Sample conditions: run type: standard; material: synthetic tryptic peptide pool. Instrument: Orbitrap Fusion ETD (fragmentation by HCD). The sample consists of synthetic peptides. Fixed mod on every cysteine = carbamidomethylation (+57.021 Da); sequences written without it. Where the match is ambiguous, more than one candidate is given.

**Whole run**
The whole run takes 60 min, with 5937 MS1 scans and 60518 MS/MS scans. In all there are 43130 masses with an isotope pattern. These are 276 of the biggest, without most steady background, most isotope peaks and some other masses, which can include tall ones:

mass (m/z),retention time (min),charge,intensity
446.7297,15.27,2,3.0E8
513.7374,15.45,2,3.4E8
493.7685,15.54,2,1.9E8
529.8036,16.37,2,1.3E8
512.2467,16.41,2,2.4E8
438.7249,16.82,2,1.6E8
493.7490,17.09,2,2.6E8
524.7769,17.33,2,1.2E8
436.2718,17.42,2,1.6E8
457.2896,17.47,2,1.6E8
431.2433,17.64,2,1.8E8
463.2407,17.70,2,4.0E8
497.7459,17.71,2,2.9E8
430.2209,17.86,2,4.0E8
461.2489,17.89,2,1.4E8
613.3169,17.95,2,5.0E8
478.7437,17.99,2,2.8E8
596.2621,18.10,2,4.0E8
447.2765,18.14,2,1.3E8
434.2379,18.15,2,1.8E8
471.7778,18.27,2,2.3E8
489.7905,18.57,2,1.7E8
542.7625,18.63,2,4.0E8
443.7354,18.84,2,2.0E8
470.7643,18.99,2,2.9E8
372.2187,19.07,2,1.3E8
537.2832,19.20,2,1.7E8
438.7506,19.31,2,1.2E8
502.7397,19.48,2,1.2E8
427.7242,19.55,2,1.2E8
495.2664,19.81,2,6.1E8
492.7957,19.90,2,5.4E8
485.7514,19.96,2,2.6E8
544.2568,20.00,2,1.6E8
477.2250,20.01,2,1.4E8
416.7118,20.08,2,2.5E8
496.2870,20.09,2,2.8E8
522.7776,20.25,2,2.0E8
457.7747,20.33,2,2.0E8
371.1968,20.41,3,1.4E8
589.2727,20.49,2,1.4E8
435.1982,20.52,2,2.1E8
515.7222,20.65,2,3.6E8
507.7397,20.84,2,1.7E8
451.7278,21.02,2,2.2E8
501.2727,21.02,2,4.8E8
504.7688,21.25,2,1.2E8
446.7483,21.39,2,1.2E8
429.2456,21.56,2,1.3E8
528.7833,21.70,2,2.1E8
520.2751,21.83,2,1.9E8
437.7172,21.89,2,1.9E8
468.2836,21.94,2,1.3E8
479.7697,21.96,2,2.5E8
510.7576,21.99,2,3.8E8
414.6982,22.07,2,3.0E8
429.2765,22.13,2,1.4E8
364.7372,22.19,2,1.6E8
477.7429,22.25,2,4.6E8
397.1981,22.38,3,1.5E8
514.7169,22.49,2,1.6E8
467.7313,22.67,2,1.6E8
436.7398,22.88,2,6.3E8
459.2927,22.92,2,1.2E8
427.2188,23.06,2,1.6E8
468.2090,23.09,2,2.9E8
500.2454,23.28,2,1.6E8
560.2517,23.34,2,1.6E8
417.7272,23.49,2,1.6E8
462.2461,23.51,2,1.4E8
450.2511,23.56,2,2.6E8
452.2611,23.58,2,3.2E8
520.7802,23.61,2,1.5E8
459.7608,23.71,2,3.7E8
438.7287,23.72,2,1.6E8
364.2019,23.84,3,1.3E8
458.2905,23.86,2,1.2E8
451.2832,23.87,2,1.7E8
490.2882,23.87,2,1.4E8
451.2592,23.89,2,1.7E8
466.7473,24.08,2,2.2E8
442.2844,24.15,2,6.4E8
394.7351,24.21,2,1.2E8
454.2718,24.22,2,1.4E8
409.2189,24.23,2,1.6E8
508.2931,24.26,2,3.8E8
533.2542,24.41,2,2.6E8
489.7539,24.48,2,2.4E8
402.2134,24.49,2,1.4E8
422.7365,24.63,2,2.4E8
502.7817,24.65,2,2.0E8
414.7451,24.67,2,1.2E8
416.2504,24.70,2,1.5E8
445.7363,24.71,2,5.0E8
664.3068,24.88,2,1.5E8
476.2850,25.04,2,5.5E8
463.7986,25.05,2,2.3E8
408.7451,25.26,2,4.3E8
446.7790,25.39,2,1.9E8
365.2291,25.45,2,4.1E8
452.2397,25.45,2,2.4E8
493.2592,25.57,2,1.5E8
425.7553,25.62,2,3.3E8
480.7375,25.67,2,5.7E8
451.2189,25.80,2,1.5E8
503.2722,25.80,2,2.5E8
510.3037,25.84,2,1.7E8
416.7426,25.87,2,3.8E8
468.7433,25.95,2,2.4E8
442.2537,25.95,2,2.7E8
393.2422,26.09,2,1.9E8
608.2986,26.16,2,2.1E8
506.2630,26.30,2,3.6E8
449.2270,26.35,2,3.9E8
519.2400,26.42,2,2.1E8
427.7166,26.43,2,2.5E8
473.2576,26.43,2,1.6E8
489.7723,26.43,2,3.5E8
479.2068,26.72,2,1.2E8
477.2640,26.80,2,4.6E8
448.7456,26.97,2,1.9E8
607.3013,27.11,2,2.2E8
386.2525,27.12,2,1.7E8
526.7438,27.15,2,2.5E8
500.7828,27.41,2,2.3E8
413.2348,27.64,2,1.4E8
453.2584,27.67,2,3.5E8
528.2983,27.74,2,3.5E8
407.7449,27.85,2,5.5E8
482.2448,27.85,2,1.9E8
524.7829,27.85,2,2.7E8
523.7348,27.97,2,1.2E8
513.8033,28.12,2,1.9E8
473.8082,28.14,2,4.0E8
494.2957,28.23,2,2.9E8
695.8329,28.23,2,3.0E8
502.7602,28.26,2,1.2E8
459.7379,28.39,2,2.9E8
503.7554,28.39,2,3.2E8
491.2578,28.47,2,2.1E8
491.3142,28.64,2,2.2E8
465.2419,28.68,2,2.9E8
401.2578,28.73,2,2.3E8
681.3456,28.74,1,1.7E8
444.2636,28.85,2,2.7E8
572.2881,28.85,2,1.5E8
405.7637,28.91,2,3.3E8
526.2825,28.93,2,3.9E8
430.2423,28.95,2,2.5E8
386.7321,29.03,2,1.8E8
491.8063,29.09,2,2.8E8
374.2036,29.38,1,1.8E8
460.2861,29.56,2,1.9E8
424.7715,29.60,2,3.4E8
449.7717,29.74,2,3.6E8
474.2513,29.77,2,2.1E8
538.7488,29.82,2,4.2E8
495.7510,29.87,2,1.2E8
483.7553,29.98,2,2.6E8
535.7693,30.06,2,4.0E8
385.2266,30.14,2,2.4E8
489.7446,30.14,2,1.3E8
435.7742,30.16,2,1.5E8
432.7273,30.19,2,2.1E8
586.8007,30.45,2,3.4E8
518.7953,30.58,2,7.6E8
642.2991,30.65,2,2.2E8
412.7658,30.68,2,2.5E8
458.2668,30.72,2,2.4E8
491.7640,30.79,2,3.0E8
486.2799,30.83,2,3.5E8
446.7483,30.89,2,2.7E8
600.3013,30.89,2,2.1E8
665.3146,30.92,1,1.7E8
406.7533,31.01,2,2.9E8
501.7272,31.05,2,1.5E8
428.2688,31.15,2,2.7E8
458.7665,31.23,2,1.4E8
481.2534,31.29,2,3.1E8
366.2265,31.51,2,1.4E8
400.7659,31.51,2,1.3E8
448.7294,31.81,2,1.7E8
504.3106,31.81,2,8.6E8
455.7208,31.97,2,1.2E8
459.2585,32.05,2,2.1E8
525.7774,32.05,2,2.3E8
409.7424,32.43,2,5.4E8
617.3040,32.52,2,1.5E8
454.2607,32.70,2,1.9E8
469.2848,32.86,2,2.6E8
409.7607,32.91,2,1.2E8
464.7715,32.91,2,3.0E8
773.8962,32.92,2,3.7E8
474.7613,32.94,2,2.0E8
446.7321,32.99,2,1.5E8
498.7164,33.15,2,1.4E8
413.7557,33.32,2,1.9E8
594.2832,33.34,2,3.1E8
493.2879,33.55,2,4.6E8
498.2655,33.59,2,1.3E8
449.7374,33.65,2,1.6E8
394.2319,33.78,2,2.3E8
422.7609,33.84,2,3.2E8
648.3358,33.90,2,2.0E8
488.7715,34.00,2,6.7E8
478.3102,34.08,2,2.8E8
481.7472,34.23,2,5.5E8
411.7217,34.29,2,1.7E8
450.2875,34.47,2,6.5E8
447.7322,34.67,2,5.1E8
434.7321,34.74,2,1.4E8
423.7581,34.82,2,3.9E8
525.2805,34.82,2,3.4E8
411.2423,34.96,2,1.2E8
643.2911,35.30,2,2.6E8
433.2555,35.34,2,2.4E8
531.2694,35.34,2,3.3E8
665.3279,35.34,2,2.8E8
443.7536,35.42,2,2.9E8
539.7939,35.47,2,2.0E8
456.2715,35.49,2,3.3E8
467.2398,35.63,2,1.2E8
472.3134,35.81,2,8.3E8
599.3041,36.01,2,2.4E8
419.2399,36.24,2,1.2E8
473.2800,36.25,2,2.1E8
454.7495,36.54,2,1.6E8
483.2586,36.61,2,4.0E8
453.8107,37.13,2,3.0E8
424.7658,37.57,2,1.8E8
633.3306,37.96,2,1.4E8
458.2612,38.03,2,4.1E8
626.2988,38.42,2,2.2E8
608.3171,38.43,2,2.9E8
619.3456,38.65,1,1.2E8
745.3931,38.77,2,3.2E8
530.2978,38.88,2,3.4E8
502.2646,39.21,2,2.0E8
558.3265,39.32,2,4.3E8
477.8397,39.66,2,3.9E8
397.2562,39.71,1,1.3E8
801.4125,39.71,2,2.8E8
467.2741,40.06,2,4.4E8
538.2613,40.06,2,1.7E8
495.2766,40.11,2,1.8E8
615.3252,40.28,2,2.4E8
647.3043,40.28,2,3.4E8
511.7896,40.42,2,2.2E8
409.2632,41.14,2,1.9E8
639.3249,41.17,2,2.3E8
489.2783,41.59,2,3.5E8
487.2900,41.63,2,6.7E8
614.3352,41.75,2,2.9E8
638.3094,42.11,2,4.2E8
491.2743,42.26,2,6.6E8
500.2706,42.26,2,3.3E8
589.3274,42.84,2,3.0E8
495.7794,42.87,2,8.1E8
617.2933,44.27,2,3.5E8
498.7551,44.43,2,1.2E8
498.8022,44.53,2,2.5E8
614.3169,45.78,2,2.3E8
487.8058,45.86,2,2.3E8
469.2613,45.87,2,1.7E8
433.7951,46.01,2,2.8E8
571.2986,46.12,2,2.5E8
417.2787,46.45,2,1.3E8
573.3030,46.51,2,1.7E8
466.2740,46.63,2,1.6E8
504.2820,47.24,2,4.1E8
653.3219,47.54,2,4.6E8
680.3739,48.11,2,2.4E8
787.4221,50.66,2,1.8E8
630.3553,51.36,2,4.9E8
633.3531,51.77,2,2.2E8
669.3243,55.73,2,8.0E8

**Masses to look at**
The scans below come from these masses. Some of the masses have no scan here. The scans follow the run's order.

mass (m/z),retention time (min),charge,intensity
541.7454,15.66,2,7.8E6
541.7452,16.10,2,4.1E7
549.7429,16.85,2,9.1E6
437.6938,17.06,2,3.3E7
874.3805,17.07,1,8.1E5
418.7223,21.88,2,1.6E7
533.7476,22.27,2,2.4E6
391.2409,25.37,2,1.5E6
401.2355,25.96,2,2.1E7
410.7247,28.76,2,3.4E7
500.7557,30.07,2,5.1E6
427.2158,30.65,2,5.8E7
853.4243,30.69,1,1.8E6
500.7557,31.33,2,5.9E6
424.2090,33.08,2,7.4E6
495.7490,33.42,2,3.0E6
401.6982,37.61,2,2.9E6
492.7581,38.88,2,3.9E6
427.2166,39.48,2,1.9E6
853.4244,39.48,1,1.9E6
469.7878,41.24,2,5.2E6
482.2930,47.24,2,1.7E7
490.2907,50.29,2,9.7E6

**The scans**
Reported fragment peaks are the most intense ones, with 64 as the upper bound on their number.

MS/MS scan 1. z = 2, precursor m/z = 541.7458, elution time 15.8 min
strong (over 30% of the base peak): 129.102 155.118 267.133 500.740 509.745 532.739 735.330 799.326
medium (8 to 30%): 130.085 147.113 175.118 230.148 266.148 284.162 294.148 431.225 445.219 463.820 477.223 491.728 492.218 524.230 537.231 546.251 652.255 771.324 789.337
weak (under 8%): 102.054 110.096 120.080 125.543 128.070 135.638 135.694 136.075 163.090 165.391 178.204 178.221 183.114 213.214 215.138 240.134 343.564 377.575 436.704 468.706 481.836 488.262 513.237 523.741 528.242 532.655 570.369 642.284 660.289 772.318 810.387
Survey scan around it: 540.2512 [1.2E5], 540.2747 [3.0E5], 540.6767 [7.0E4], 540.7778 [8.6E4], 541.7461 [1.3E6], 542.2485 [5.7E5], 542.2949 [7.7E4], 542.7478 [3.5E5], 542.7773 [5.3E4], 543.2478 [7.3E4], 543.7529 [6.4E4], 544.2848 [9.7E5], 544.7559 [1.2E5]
Annotated peaks:
147.113	y1+
294.148	y2+
537.231	y4+
652.255	y5+
799.326	y6+
284.162	b2+
431.225	b3+
546.251	b4+
660.289	b5+
789.337	b6+
129.102	y1-H2O+
130.085	y1-NH3+
230.148	y2-CH4SO+
735.330	y6-CH4SO+
266.148	b2-H2O+
267.133	b2-NH3+
528.242	b4-H2O+
642.284	b5-H2O+
771.324	b6-H2O+
772.318	b6-NH3+
128.070	a1+
509.745	prec-CH4SO++
532.739	prec-H2O++
102.054	immonium E
120.080	immonium F
Candidates, best first: {"[Delta:H(2)C(2)]-EKFDNEM[Oxidation]K": "high"}

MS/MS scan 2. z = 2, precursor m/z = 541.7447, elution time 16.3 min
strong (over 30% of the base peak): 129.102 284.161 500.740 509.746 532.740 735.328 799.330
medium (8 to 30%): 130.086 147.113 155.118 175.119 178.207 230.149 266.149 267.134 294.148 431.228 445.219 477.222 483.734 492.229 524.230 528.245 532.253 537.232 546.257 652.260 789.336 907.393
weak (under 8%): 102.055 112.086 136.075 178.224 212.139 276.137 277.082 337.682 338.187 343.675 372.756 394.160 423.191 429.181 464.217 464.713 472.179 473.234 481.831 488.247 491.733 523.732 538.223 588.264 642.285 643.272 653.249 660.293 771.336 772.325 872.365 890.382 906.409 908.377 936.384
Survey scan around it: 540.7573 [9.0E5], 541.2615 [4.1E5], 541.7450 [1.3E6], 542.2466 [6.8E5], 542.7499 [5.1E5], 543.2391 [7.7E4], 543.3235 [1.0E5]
The same precursor as scan 1 and at about the same time. Shared peaks include scan 1's b4+, b5+, b6+, y1+, y2+, y4+, y5+ and y6+.
Annotated peaks:
147.113	y1+
294.148	y2+
423.191	y3+
537.232	y4+
652.260	y5+
799.330	y6+
464.217	y7++
284.161	b2+
431.228	b3+
546.257	b4+
660.293	b5+
789.336	b6+
936.384	b7+
129.102	y1-H2O+
130.086	y1-NH3+
230.149	y2-CH4SO+
276.137	y2-H2O+
473.234	y4-CH4SO+
588.264	y5-CH4SO+
735.328	y6-CH4SO+
266.149	b2-H2O+
267.134	b2-NH3+
528.245	b4-H2O+
642.285	b5-H2O+
643.272	b5-NH3+
771.336	b6-H2O+
772.325	b6-NH3+
908.377	a7+
509.746	prec-CH4SO++
532.740	prec-H2O++
102.055	immonium E
Candidates, best first: {"[Delta:H(2)C(2)]-EKFDNEM[Oxidation]K": "high"}

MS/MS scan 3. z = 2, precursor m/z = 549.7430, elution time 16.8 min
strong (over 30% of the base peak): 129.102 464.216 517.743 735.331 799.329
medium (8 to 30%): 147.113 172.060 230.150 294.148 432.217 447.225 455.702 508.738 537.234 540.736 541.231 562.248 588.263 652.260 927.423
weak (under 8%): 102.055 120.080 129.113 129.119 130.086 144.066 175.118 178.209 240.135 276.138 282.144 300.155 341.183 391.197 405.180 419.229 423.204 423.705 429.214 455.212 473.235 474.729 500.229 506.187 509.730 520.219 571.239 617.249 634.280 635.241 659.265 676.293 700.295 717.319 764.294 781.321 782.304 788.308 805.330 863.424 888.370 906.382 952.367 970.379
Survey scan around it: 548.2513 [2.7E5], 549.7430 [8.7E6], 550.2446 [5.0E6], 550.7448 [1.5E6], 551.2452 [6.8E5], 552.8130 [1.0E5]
Against scan 1, the neutral mass is about 15.99 Da heavier. The peaks in common include scan 1's y1+, y2+, y4+, y5+ and y6+. Moved by the same mass: scan 1's b2+ to 300.155, b3+ to 447.225, b4+ to 562.248, b5+ to 676.293, b6+ to 805.330.
Annotated peaks:
147.113	y1+
294.148	y2+
537.234	y4+
652.260	y5+
799.329	y6+
927.423	y7+
464.216	y7++
172.060	b1+
300.155	b2+
447.225	b3+
562.248	b4+
676.293	b5+
805.330	b6+
952.367	b7+
129.102	y1-H2O+
130.086	y1-NH3+
230.150	y2-CH4SO+
276.138	y2-H2O+
405.180	y3-H2O+
473.235	y4-CH4SO+
588.263	y5-CH4SO+
735.331	y6-CH4SO+
781.321	y6-H2O+
782.304	y6-NH3+
863.424	y7-CH4SO+
432.217	y7-CH4SO++
455.212	y7-H2O++
455.702	y7-NH3++
282.144	b2-H2O+
429.214	b3-H2O+
659.265	b5-NH3+
788.308	b6-NH3+
888.370	b7-CH4SO+
144.066	a1+
419.229	a3+
517.743	prec-CH4SO++
540.736	prec-H2O++
541.231	prec-NH3++
391.197	int KFD
506.187	int FDNE
102.055	immonium E
120.080	immonium F
Candidates, best first: {"[Acetyl]-EKFDNEM[Oxidation]K": "high"}

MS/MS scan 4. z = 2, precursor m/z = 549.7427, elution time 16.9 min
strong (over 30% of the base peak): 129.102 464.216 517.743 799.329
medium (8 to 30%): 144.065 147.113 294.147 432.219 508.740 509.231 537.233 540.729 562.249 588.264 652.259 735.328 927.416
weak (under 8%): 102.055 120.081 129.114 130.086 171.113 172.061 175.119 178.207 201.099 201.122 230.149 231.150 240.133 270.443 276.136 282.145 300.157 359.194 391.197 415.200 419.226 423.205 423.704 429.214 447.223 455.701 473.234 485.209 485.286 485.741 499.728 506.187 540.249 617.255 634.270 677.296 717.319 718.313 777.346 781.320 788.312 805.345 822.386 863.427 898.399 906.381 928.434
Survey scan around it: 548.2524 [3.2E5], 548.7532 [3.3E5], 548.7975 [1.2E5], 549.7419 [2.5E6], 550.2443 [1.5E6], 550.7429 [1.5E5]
The same precursor as scan 3 and at about the same time. The peaks in common include that scan's b6+, y1+, y2+, y4+, y5+, y6+, y7+ and y7++.
Annotated peaks:
147.113	y1+
294.147	y2+
537.233	y4+
652.259	y5+
799.329	y6+
927.416	y7+
464.216	y7++
172.061	b1+
300.157	b2+
447.223	b3+
562.249	b4+
805.345	b6+
129.102	y1-H2O+
130.086	y1-NH3+
230.149	y2-CH4SO+
276.136	y2-H2O+
359.194	y3-CH4SO+
473.234	y4-CH4SO+
588.264	y5-CH4SO+
735.328	y6-CH4SO+
781.320	y6-H2O+
863.427	y7-CH4SO+
432.219	y7-CH4SO++
455.701	y7-NH3++
282.145	b2-H2O+
429.214	b3-H2O+
788.312	b6-NH3+
144.065	a1+
419.226	a3+
777.346	a6+
517.743	prec-CH4SO++
540.729	prec-H2O++
391.197	int KFD
506.187	int FDNE
102.055	immonium E
120.081	immonium F
231.150	y2-CH4SO+ isotope
Candidates, best first: {"[Acetyl]-EKFDNEM[Oxidation]K": "high"}

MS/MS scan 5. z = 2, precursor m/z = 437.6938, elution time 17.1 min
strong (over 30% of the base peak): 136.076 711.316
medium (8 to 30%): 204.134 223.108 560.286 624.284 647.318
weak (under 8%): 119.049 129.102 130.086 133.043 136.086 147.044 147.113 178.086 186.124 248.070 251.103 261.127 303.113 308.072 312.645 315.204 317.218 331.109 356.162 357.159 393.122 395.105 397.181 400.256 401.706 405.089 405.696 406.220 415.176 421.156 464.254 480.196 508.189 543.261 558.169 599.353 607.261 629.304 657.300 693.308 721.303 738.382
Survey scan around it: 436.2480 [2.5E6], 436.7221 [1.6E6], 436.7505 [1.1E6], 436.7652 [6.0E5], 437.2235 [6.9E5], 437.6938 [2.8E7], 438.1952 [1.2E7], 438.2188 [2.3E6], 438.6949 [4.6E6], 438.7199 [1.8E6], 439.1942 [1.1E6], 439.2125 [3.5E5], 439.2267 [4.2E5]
Annotated peaks:
147.113	y1+
204.134	y2+
317.218	y3+
464.254	y4+
624.284	y5+
312.645	y5++
711.316	y6+
356.162	y6++
251.103	b2+
558.169	b4+
129.102	y1-H2O+
130.086	y1-NH3+
186.124	y2-H2O+
400.256	y4-CH4SO+
560.286	y5-CH4SO+
607.261	y5-NH3+
647.318	y6-CH4SO+
693.308	y6-H2O+
393.122	b3-H2O+
223.108	a2+
405.696	prec-CH4SO++
248.070	int SC
261.127	int M[Oxidation]L
308.072	int CM[Oxidation]
395.105	int SCM[Oxidation]
421.156	int CM[Oxidation]L
508.189	int SCM[Oxidation]L
133.043	immonium C(cam)
136.076	immonium Y
Candidates, best first: {"YSCM[Oxidation]LGK": "very high"}

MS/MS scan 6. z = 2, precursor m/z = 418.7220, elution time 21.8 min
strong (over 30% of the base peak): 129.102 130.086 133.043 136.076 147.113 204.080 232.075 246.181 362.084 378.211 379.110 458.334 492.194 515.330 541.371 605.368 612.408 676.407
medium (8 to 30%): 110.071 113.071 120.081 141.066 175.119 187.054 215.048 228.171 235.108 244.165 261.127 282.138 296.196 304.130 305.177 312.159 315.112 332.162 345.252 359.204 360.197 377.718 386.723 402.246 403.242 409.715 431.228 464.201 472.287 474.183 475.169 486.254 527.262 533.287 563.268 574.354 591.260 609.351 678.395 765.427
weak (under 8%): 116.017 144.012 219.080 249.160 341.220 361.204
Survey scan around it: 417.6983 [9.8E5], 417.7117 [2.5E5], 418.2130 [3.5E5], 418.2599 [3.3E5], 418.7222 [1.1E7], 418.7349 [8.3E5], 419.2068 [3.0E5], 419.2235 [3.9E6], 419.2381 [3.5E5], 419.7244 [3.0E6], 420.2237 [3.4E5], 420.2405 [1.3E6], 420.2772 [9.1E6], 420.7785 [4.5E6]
Annotated peaks:
147.113	y1+
246.181	y2+
345.252	y3+
458.334	y4+
605.368	y5+
676.407	y6+
232.075	b2+
379.110	b3+
492.194	b4+
591.260	b5+
129.102	y1-H2O+
130.086	y1-NH3+
228.171	y2-H2O+
541.371	y5-CH4SO+
612.408	y6-CH4SO+
315.112	b3-CH4SO+
474.183	b4-H2O+
527.262	b5-CH4SO+
133.043	a1+
204.080	a2+
464.201	a4+
563.268	a5+
386.723	prec-CH4SO++
409.715	prec-H2O++
219.080	int AM[Oxidation]
261.127	int M[Oxidation]L
332.162	int AM[Oxidation]L
360.197	int M[Oxidation]LV
Candidates, best first: {"CAM[Oxidation]LVVK": "very high"}

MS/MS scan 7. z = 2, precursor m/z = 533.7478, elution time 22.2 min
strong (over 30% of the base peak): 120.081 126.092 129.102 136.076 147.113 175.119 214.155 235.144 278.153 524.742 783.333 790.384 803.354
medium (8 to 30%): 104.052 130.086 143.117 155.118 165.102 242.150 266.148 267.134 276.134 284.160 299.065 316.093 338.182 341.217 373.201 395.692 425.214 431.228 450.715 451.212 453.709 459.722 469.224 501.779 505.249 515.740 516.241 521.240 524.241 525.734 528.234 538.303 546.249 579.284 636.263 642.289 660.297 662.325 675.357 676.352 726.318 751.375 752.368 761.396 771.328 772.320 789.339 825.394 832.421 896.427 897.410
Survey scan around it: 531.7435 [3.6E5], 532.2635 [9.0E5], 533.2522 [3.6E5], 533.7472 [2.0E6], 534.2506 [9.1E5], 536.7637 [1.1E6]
Relative to scan 2, the neutral mass is about 15.99 Da lighter. Recurring here: that scan's b2+, b3+, b4+, b5+, b6+ and y1+. Moved by the same mass: that scan's y2+ to 278.153, y4+ to 521.240, y5+ to 636.263, y6+ to 783.333.
Annotated peaks:
147.113	y1+
278.153	y2+
521.240	y4+
636.263	y5+
783.333	y6+
284.160	b2+
431.228	b3+
546.249	b4+
660.297	b5+
789.339	b6+
129.102	y1-H2O+
130.086	y1-NH3+
266.148	b2-H2O+
267.134	b2-NH3+
642.289	b5-H2O+
771.328	b6-H2O+
772.320	b6-NH3+
524.742	prec-H2O++
104.052	immonium M
120.081	immonium F
Candidates, best first: {"[Delta:H(2)C(2)]-EKFDNEMK": "high"}

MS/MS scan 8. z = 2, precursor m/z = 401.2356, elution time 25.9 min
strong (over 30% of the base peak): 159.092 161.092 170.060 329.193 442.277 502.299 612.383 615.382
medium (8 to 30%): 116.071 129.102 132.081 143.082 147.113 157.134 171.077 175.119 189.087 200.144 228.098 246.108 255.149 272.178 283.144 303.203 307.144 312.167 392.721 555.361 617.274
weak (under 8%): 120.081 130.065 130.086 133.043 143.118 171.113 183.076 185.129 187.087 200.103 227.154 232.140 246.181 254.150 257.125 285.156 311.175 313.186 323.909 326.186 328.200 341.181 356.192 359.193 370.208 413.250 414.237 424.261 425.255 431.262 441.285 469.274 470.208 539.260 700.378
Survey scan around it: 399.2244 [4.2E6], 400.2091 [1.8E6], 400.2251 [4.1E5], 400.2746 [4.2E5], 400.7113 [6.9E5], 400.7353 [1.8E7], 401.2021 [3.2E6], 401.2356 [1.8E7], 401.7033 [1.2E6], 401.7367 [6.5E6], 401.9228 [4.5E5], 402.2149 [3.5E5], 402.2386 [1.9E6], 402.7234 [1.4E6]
Annotated peaks:
175.119	y1+
232.140	y2+
329.193	y3+
442.277	y4+
555.361	y5+
612.383	y6+
189.087	b2+
246.108	b3+
359.193	b4+
312.167	y3-NH3+
425.255	y4-NH3+
171.077	b2-H2O+
228.098	b3-H2O+
341.181	b4-H2O+
161.092	a2+
143.118	int GL-CO
171.113	int GL
Candidates, best first: {"STGLLPGR selected as M+1": "very high"}

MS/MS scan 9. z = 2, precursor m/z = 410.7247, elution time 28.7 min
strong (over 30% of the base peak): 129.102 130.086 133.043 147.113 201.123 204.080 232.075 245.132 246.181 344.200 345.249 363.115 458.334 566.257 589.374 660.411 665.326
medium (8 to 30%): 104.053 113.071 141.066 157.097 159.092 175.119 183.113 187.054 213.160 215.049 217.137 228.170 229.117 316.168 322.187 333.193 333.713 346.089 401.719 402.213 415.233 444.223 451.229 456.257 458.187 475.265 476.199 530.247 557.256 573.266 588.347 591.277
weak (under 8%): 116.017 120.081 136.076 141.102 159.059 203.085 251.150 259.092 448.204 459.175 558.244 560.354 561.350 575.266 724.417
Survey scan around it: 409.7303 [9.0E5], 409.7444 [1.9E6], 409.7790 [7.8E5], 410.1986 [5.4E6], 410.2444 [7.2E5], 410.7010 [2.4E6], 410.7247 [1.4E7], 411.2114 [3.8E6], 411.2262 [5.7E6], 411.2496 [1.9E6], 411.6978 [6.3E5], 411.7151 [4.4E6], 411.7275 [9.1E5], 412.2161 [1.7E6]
Against scan 6, this peptide measures about 15.99 Da lighter. Shared peaks include that scan's b2+, y1+, y2+, y3+ and y4+. Shifted by that mass: scan 6's b3+ to 363.115, b4+ to 476.199, b5+ to 575.266, y5+ to 589.374, y6+ to 660.411.
Annotated peaks:
147.113	y1+
246.181	y2+
345.249	y3+
458.334	y4+
589.374	y5+
660.411	y6+
232.075	b2+
363.115	b3+
476.199	b4+
575.266	b5+
129.102	y1-H2O+
130.086	y1-NH3+
228.170	y2-H2O+
458.187	b4-H2O+
557.256	b5-H2O+
133.043	a1+
204.080	a2+
448.204	a4+
401.719	prec-H2O++
402.213	prec-NH3++
203.085	int AM
213.160	int LV
217.137	int ML-CO
245.132	int ML
316.168	int AML
344.200	int MLV
104.053	immonium M
Candidates, best first: {"CAMLVVK": "very high"}

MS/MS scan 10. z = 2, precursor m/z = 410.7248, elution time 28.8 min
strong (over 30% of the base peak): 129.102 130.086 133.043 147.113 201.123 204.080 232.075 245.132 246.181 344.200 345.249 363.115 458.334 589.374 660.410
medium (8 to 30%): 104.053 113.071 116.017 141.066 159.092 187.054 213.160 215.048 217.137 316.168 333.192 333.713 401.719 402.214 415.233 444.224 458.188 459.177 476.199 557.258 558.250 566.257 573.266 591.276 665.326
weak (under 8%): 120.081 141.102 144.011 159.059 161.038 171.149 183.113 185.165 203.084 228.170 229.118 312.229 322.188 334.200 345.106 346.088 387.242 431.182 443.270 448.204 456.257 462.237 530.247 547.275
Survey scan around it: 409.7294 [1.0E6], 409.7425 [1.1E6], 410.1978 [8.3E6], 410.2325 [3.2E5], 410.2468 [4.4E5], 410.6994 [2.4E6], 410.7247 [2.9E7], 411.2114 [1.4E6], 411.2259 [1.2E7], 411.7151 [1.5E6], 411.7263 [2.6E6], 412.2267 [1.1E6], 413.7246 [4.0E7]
Same precursor as scan 9 and at about the same time. Recurring here: that scan's b3+, b4+, y1+, y2+, y3+, y4+, y5+ and y6+.
Annotated peaks:
147.113	y1+
246.181	y2+
345.249	y3+
458.334	y4+
589.374	y5+
660.410	y6+
232.075	b2+
363.115	b3+
476.199	b4+
129.102	y1-H2O+
130.086	y1-NH3+
228.170	y2-H2O+
345.106	b3-H2O+
458.188	b4-H2O+
557.258	b5-H2O+
133.043	a1+
204.080	a2+
448.204	a4+
401.719	prec-H2O++
402.214	prec-NH3++
185.165	int LV-CO
203.084	int AM
213.160	int LV
217.137	int ML-CO
245.132	int ML
312.229	int LVV
316.168	int AML
344.200	int MLV
443.270	int MLVV
104.053	immonium M
Candidates, best first: {"CAMLVVK": "very high"}

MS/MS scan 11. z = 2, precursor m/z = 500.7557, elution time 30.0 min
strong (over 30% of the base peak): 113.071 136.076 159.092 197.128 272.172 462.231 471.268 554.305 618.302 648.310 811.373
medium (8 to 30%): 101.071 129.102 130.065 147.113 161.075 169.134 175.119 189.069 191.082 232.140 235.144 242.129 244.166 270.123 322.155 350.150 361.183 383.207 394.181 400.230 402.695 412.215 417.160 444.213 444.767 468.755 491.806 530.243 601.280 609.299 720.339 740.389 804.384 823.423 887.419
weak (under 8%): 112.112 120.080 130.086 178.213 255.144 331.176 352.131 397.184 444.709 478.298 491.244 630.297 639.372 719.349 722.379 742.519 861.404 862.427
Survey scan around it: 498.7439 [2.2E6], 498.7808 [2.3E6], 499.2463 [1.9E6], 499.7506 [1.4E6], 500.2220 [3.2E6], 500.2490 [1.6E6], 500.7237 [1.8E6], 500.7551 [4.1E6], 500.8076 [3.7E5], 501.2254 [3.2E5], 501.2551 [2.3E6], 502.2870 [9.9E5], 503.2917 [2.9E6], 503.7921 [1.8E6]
Annotated peaks:
175.119	y1+
272.172	y2+
400.230	y3+
471.268	y4+
618.302	y5+
804.384	y6+
402.695	y6++
861.404	y7+
197.128	b2+
383.207	b3+
530.243	b4+
601.280	b5+
255.144	y2-NH3+
554.305	y5-CH4SO+
740.389	y6-CH4SO+
394.181	y6-NH3++
112.112	a1+
169.134	a2+
468.755	prec-CH4SO++
101.071	immonium Q
159.092	immonium W
Candidates, best first: {"[Delta:H(2)C(2)]-LGWM[Oxidation]AQPR": "high"}

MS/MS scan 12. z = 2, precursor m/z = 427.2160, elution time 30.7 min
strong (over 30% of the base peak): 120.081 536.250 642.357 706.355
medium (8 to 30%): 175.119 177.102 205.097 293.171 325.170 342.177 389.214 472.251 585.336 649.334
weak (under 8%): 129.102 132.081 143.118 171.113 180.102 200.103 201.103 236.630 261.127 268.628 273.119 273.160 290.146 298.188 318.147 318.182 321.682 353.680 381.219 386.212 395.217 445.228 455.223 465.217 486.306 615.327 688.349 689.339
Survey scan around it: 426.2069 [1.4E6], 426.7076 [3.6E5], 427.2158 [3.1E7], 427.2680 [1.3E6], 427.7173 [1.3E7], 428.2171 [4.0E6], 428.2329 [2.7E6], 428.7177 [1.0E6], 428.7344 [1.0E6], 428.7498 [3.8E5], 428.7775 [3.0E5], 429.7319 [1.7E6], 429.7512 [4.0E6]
Annotated peaks:
175.119	y1+
290.146	y2+
389.214	y3+
536.250	y4+
268.628	y4++
649.334	y5+
325.170	y5++
706.355	y6+
353.680	y6++
205.097	b2+
318.182	b3+
465.217	b4+
273.119	y2-NH3+
472.251	y4-CH4SO+
236.630	y4-CH4SO++
585.336	y5-CH4SO+
293.171	y5-CH4SO++
642.357	y6-CH4SO+
688.349	y6-H2O+
321.682	y6-CH4SO++
177.102	a2+
395.217	prec-CH4SO++
143.118	int GL-CO
171.113	int GL
261.127	int LM[Oxidation]
318.147	int GLM[Oxidation]
120.081	immonium F
Candidates, best first: {"FGLM[Oxidation]VDR": "very high"}

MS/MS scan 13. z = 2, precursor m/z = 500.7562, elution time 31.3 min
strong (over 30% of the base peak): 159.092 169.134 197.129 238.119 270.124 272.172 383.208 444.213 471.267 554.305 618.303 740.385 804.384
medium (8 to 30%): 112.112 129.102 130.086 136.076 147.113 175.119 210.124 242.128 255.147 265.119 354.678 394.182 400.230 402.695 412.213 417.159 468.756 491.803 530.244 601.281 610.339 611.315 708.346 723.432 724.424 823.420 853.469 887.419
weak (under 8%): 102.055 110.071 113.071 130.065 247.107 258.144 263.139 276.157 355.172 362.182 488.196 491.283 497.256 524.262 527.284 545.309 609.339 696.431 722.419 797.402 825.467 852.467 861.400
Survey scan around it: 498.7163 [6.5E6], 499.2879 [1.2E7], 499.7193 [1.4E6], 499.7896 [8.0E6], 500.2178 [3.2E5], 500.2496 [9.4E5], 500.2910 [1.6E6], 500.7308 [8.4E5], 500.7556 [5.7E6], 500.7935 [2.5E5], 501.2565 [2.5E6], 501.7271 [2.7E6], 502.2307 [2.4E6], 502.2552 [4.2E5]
The same precursor as scan 11. Recurring here: that scan's y1+, y2+, y3+, y4+, y5+, y6+, y6++ and y7+.
Annotated peaks:
175.119	y1+
272.172	y2+
400.230	y3+
471.267	y4+
618.303	y5+
804.384	y6+
402.695	y6++
861.400	y7+
197.129	b2+
383.208	b3+
530.244	b4+
601.281	b5+
255.147	y2-NH3+
554.305	y5-CH4SO+
740.385	y6-CH4SO+
394.182	y6-NH3++
797.402	y7-CH4SO+
112.112	a1+
169.134	a2+
468.756	prec-CH4SO++
159.092	immonium W
Candidates, best first: {"[Delta:H(2)C(2)]-LGWM[Oxidation]AQPR": "high"}

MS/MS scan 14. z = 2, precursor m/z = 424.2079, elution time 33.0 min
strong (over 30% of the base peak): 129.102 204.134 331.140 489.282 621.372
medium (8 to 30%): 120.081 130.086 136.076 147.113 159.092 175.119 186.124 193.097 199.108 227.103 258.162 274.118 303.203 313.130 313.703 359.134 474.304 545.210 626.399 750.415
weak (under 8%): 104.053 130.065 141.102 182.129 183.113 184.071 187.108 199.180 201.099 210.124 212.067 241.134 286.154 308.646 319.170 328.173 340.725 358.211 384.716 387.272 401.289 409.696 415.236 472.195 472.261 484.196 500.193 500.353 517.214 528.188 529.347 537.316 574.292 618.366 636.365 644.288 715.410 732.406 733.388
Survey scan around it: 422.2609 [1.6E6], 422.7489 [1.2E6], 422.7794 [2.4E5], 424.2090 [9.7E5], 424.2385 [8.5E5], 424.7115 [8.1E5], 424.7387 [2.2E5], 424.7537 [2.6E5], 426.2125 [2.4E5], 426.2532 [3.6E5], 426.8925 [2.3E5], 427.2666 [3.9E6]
Annotated peaks:
147.113	y1+
204.134	y2+
303.203	y3+
489.282	y4+
212.067	b3+
359.134	b4+
545.210	b5+
644.288	b6+
129.102	y1-H2O+
130.086	y1-NH3+
186.124	y2-H2O+
187.108	y2-NH3+
184.071	a3+
331.140	a4+
120.081	immonium F
159.092	immonium W
Candidates, best first: {"GD[Dehydrated]GFWVGK": "high"}

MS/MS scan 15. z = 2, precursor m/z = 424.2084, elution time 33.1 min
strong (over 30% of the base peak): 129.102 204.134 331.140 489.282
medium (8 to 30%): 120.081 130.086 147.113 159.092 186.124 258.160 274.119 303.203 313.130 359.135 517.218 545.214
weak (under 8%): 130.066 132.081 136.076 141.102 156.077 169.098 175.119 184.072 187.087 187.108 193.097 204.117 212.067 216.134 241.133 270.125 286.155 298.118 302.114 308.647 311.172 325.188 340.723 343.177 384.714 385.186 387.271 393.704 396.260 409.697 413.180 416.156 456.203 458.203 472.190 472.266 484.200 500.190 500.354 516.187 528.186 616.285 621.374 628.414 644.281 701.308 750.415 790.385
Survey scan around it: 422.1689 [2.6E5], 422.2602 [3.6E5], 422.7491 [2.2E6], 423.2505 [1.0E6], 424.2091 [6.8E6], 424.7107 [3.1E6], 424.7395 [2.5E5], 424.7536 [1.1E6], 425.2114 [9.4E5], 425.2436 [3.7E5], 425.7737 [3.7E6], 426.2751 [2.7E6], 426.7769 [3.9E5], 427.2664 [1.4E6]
The same precursor as scan 14 and at about the same time. Recurring here: that scan's b3+, b4+, b5+, b6+, y1+, y2+, y3+ and y4+.
Annotated peaks:
147.113	y1+
204.134	y2+
303.203	y3+
489.282	y4+
790.385	y7+
212.067	b3+
359.135	b4+
545.214	b5+
644.281	b6+
701.308	b7+
129.102	y1-H2O+
130.086	y1-NH3+
186.124	y2-H2O+
187.108	y2-NH3+
184.072	a3+
331.140	a4+
517.218	a5+
616.285	a6+
258.160	int WV-CO
286.155	int WV
302.114	int D[Dehydrated]GF
343.177	int WVG
120.081	immonium F
159.092	immonium W
Candidates, best first: {"GD[Dehydrated]GFWVGK": "high"}

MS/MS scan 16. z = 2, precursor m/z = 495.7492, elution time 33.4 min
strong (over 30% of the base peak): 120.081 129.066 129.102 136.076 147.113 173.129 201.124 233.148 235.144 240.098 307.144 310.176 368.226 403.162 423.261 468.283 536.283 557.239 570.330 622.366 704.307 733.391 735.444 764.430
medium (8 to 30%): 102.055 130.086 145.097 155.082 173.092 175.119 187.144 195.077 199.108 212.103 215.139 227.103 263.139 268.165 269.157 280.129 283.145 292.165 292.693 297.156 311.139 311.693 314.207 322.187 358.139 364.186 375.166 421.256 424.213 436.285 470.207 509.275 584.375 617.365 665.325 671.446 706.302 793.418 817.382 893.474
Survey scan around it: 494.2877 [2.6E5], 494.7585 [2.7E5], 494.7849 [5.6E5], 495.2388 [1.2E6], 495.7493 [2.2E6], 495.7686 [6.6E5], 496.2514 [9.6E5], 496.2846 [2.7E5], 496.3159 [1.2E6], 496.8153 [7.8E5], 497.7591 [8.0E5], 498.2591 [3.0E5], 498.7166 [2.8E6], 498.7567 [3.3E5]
Annotated peaks:
147.113	y1+
307.144	y2+
470.207	y3+
557.239	y4+
704.307	y5+
173.092	b2+
129.102	y1-H2O+
130.086	y1-NH3+
155.082	b2-H2O+
268.165	b3-H2O+
665.325	b6-H2O+
145.097	a2+
120.081	immonium F
136.076	immonium Y
Candidates, best first: {"ATIFSYCK selected as M+1": "high"}

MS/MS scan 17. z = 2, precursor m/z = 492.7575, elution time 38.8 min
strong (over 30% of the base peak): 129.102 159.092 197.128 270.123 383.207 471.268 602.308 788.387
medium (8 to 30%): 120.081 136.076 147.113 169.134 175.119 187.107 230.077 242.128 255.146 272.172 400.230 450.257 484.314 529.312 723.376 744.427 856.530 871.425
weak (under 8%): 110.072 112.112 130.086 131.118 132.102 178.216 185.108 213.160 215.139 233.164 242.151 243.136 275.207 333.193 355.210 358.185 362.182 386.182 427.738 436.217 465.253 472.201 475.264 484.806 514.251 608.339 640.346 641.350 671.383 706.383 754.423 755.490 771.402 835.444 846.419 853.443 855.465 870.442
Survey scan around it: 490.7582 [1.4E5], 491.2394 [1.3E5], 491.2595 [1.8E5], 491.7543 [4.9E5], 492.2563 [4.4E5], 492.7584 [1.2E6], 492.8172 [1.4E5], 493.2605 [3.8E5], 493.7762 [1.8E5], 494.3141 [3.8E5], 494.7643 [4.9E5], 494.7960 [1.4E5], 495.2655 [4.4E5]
Annotated peaks: nothing assigned
Candidates, best first: none found

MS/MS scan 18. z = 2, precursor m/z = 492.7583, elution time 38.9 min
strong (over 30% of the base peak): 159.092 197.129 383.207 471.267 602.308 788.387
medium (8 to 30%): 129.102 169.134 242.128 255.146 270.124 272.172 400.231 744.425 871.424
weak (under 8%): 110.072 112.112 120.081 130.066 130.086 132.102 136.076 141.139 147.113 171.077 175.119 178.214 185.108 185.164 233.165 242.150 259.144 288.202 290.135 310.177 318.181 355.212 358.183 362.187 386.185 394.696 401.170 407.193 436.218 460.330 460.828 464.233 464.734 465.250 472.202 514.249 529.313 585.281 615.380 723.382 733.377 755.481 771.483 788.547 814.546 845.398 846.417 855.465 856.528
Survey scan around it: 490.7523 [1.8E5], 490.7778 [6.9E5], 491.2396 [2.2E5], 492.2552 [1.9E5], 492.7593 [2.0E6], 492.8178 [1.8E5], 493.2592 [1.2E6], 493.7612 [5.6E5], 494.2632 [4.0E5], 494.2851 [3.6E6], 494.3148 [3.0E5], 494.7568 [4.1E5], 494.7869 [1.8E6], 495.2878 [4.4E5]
Annotated peaks: nothing assigned
Candidates, best first: no reliable match

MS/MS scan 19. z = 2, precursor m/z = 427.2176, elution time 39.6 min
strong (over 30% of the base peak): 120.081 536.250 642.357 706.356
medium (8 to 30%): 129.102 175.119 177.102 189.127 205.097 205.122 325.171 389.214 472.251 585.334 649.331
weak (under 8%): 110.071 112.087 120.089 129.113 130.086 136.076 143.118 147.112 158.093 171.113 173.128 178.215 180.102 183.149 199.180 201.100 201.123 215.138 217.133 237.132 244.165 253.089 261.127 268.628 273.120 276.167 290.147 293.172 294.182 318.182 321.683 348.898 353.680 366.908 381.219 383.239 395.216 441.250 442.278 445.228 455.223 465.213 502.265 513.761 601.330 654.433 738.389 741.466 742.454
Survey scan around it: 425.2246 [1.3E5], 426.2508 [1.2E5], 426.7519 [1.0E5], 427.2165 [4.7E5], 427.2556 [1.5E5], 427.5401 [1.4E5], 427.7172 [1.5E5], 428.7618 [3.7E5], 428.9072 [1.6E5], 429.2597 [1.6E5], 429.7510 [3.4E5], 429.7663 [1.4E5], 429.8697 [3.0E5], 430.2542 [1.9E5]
The same precursor as scan 12, but 9 min later. Shared peaks include scan 12's y2+, y3+, y4+, y4++, y5+, y5++, y6+ and y6++.
Annotated peaks:
175.119	y1+
290.147	y2+
389.214	y3+
536.250	y4+
268.628	y4++
649.331	y5+
325.171	y5++
706.356	y6+
353.680	y6++
205.097	b2+
318.182	b3+
465.213	b4+
158.093	y1-NH3+
273.120	y2-NH3+
472.251	y4-CH4SO+
585.334	y5-CH4SO+
293.172	y5-CH4SO++
642.357	y6-CH4SO+
321.683	y6-CH4SO++
177.102	a2+
395.216	prec-CH4SO++
143.118	int GL-CO
171.113	int GL
261.127	int LM[Oxidation]
112.087	immonium R-NH3
120.081	immonium F
129.113	immonium R
Candidates, best first: {"FGLM[Oxidation]VDR": "very high"}

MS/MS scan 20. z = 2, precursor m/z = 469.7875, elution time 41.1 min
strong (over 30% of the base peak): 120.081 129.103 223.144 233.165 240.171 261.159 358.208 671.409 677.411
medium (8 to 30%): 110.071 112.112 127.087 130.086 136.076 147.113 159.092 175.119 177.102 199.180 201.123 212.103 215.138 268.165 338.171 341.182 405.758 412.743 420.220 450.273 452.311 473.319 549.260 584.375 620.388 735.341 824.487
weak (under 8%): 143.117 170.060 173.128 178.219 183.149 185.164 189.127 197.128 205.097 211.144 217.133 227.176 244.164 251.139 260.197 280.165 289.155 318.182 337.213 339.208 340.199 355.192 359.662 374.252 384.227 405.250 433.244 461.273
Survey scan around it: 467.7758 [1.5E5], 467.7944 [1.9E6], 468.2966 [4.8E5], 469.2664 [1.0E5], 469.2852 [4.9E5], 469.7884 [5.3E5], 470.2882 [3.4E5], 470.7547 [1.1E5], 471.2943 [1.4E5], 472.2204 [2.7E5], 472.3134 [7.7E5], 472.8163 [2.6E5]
Annotated peaks:
147.113	y1+
374.252	y3+
473.319	y4+
620.388	y5+
677.411	y6+
339.208	y6++
412.743	y7++
261.159	b2+
318.182	b3+
129.103	y1-H2O+
130.086	y1-NH3+
233.165	a2+
120.081	immonium F
Candidates, best first: {"LFGFVARK selected as M+1": "very high"}

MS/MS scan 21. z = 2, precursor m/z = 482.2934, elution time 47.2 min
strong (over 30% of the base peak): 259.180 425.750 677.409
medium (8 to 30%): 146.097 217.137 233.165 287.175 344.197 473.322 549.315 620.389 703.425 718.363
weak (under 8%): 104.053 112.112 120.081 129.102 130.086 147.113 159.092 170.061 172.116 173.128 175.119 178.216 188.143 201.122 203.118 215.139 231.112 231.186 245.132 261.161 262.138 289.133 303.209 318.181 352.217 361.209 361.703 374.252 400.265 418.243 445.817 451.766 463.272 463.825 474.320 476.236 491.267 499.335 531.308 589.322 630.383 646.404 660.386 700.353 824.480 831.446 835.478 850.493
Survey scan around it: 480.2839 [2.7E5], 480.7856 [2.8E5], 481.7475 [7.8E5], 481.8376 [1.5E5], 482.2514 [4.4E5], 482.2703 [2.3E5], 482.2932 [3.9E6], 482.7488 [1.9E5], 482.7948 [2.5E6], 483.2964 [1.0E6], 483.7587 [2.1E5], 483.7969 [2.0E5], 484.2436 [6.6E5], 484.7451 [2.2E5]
Annotated peaks: nothing assigned
Candidates, best first: unassigned

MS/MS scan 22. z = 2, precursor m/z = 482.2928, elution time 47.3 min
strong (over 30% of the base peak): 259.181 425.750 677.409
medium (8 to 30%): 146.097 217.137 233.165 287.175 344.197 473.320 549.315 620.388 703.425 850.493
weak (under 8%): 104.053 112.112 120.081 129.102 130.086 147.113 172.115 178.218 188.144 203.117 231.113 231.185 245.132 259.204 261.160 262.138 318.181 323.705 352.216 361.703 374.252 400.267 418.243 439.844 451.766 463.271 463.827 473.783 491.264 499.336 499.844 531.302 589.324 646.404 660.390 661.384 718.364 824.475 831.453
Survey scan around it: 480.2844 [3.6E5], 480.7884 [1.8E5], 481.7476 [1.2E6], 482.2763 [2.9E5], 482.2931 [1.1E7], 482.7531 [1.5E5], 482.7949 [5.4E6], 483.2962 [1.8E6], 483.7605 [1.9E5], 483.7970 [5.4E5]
Annotated peaks: nothing assigned
Candidates, best first: no confident match

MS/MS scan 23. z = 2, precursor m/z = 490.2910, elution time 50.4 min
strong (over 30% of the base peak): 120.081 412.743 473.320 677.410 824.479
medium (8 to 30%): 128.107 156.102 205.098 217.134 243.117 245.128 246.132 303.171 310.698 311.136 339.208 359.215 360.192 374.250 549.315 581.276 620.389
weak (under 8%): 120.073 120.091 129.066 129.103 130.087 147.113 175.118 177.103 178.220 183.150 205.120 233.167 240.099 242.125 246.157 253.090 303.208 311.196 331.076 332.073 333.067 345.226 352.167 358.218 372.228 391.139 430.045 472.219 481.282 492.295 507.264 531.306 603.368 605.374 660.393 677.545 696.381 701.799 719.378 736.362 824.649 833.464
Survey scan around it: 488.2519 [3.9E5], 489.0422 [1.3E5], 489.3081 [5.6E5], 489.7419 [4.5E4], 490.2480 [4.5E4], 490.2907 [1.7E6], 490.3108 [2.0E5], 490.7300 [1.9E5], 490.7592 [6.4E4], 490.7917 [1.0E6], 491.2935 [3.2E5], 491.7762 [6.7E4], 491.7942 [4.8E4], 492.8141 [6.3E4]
Annotated peaks:
147.113	y1+
374.250	y3+
473.320	y4+
620.389	y5+
310.698	y5++
677.410	y6+
339.208	y6++
824.479	y7+
412.743	y7++
156.102	b1+
303.171	b2+
360.192	b3+
507.264	b4+
833.464	b7+
129.103	y1-H2O+
130.087	y1-NH3+
128.107	a1+
481.282	prec-H2O++
177.103	int FG-CO
205.098	int FG
352.167	int FGF
120.081	immonium F
Candidates, best first: {"[Acetyl]-LFGFVARK": "high"}

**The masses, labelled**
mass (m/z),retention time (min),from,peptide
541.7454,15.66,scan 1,[Delta:H(2)C(2)]-EKFDNEM[Oxidation]K
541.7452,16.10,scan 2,[Delta:H(2)C(2)]-EKFDNEM[Oxidation]K
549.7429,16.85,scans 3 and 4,[Acetyl]-EKFDNEM[Oxidation]K
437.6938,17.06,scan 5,YSCM[Oxidation]LGK
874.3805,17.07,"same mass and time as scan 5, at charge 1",YSCM[Oxidation]LGK
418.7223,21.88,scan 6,CAM[Oxidation]LVVK
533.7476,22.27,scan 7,[Delta:H(2)C(2)]-EKFDNEMK
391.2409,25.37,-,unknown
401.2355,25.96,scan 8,STGLLPGR selected as M+1
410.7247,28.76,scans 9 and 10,CAMLVVK
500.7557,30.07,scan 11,[Delta:H(2)C(2)]-LGWM[Oxidation]AQPR
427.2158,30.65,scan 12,FGLM[Oxidation]VDR
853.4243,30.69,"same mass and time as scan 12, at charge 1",FGLM[Oxidation]VDR
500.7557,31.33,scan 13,[Delta:H(2)C(2)]-LGWM[Oxidation]AQPR
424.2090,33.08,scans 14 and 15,GD[Dehydrated]GFWVGK
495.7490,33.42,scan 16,ATIFSYCK selected as M+1
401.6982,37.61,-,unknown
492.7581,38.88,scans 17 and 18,unknown
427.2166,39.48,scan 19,FGLM[Oxidation]VDR
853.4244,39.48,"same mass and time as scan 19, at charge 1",FGLM[Oxidation]VDR
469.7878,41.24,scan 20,LFGFVARK selected as M+1
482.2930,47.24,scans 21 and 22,unknown
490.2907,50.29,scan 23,[Acetyl]-LFGFVARK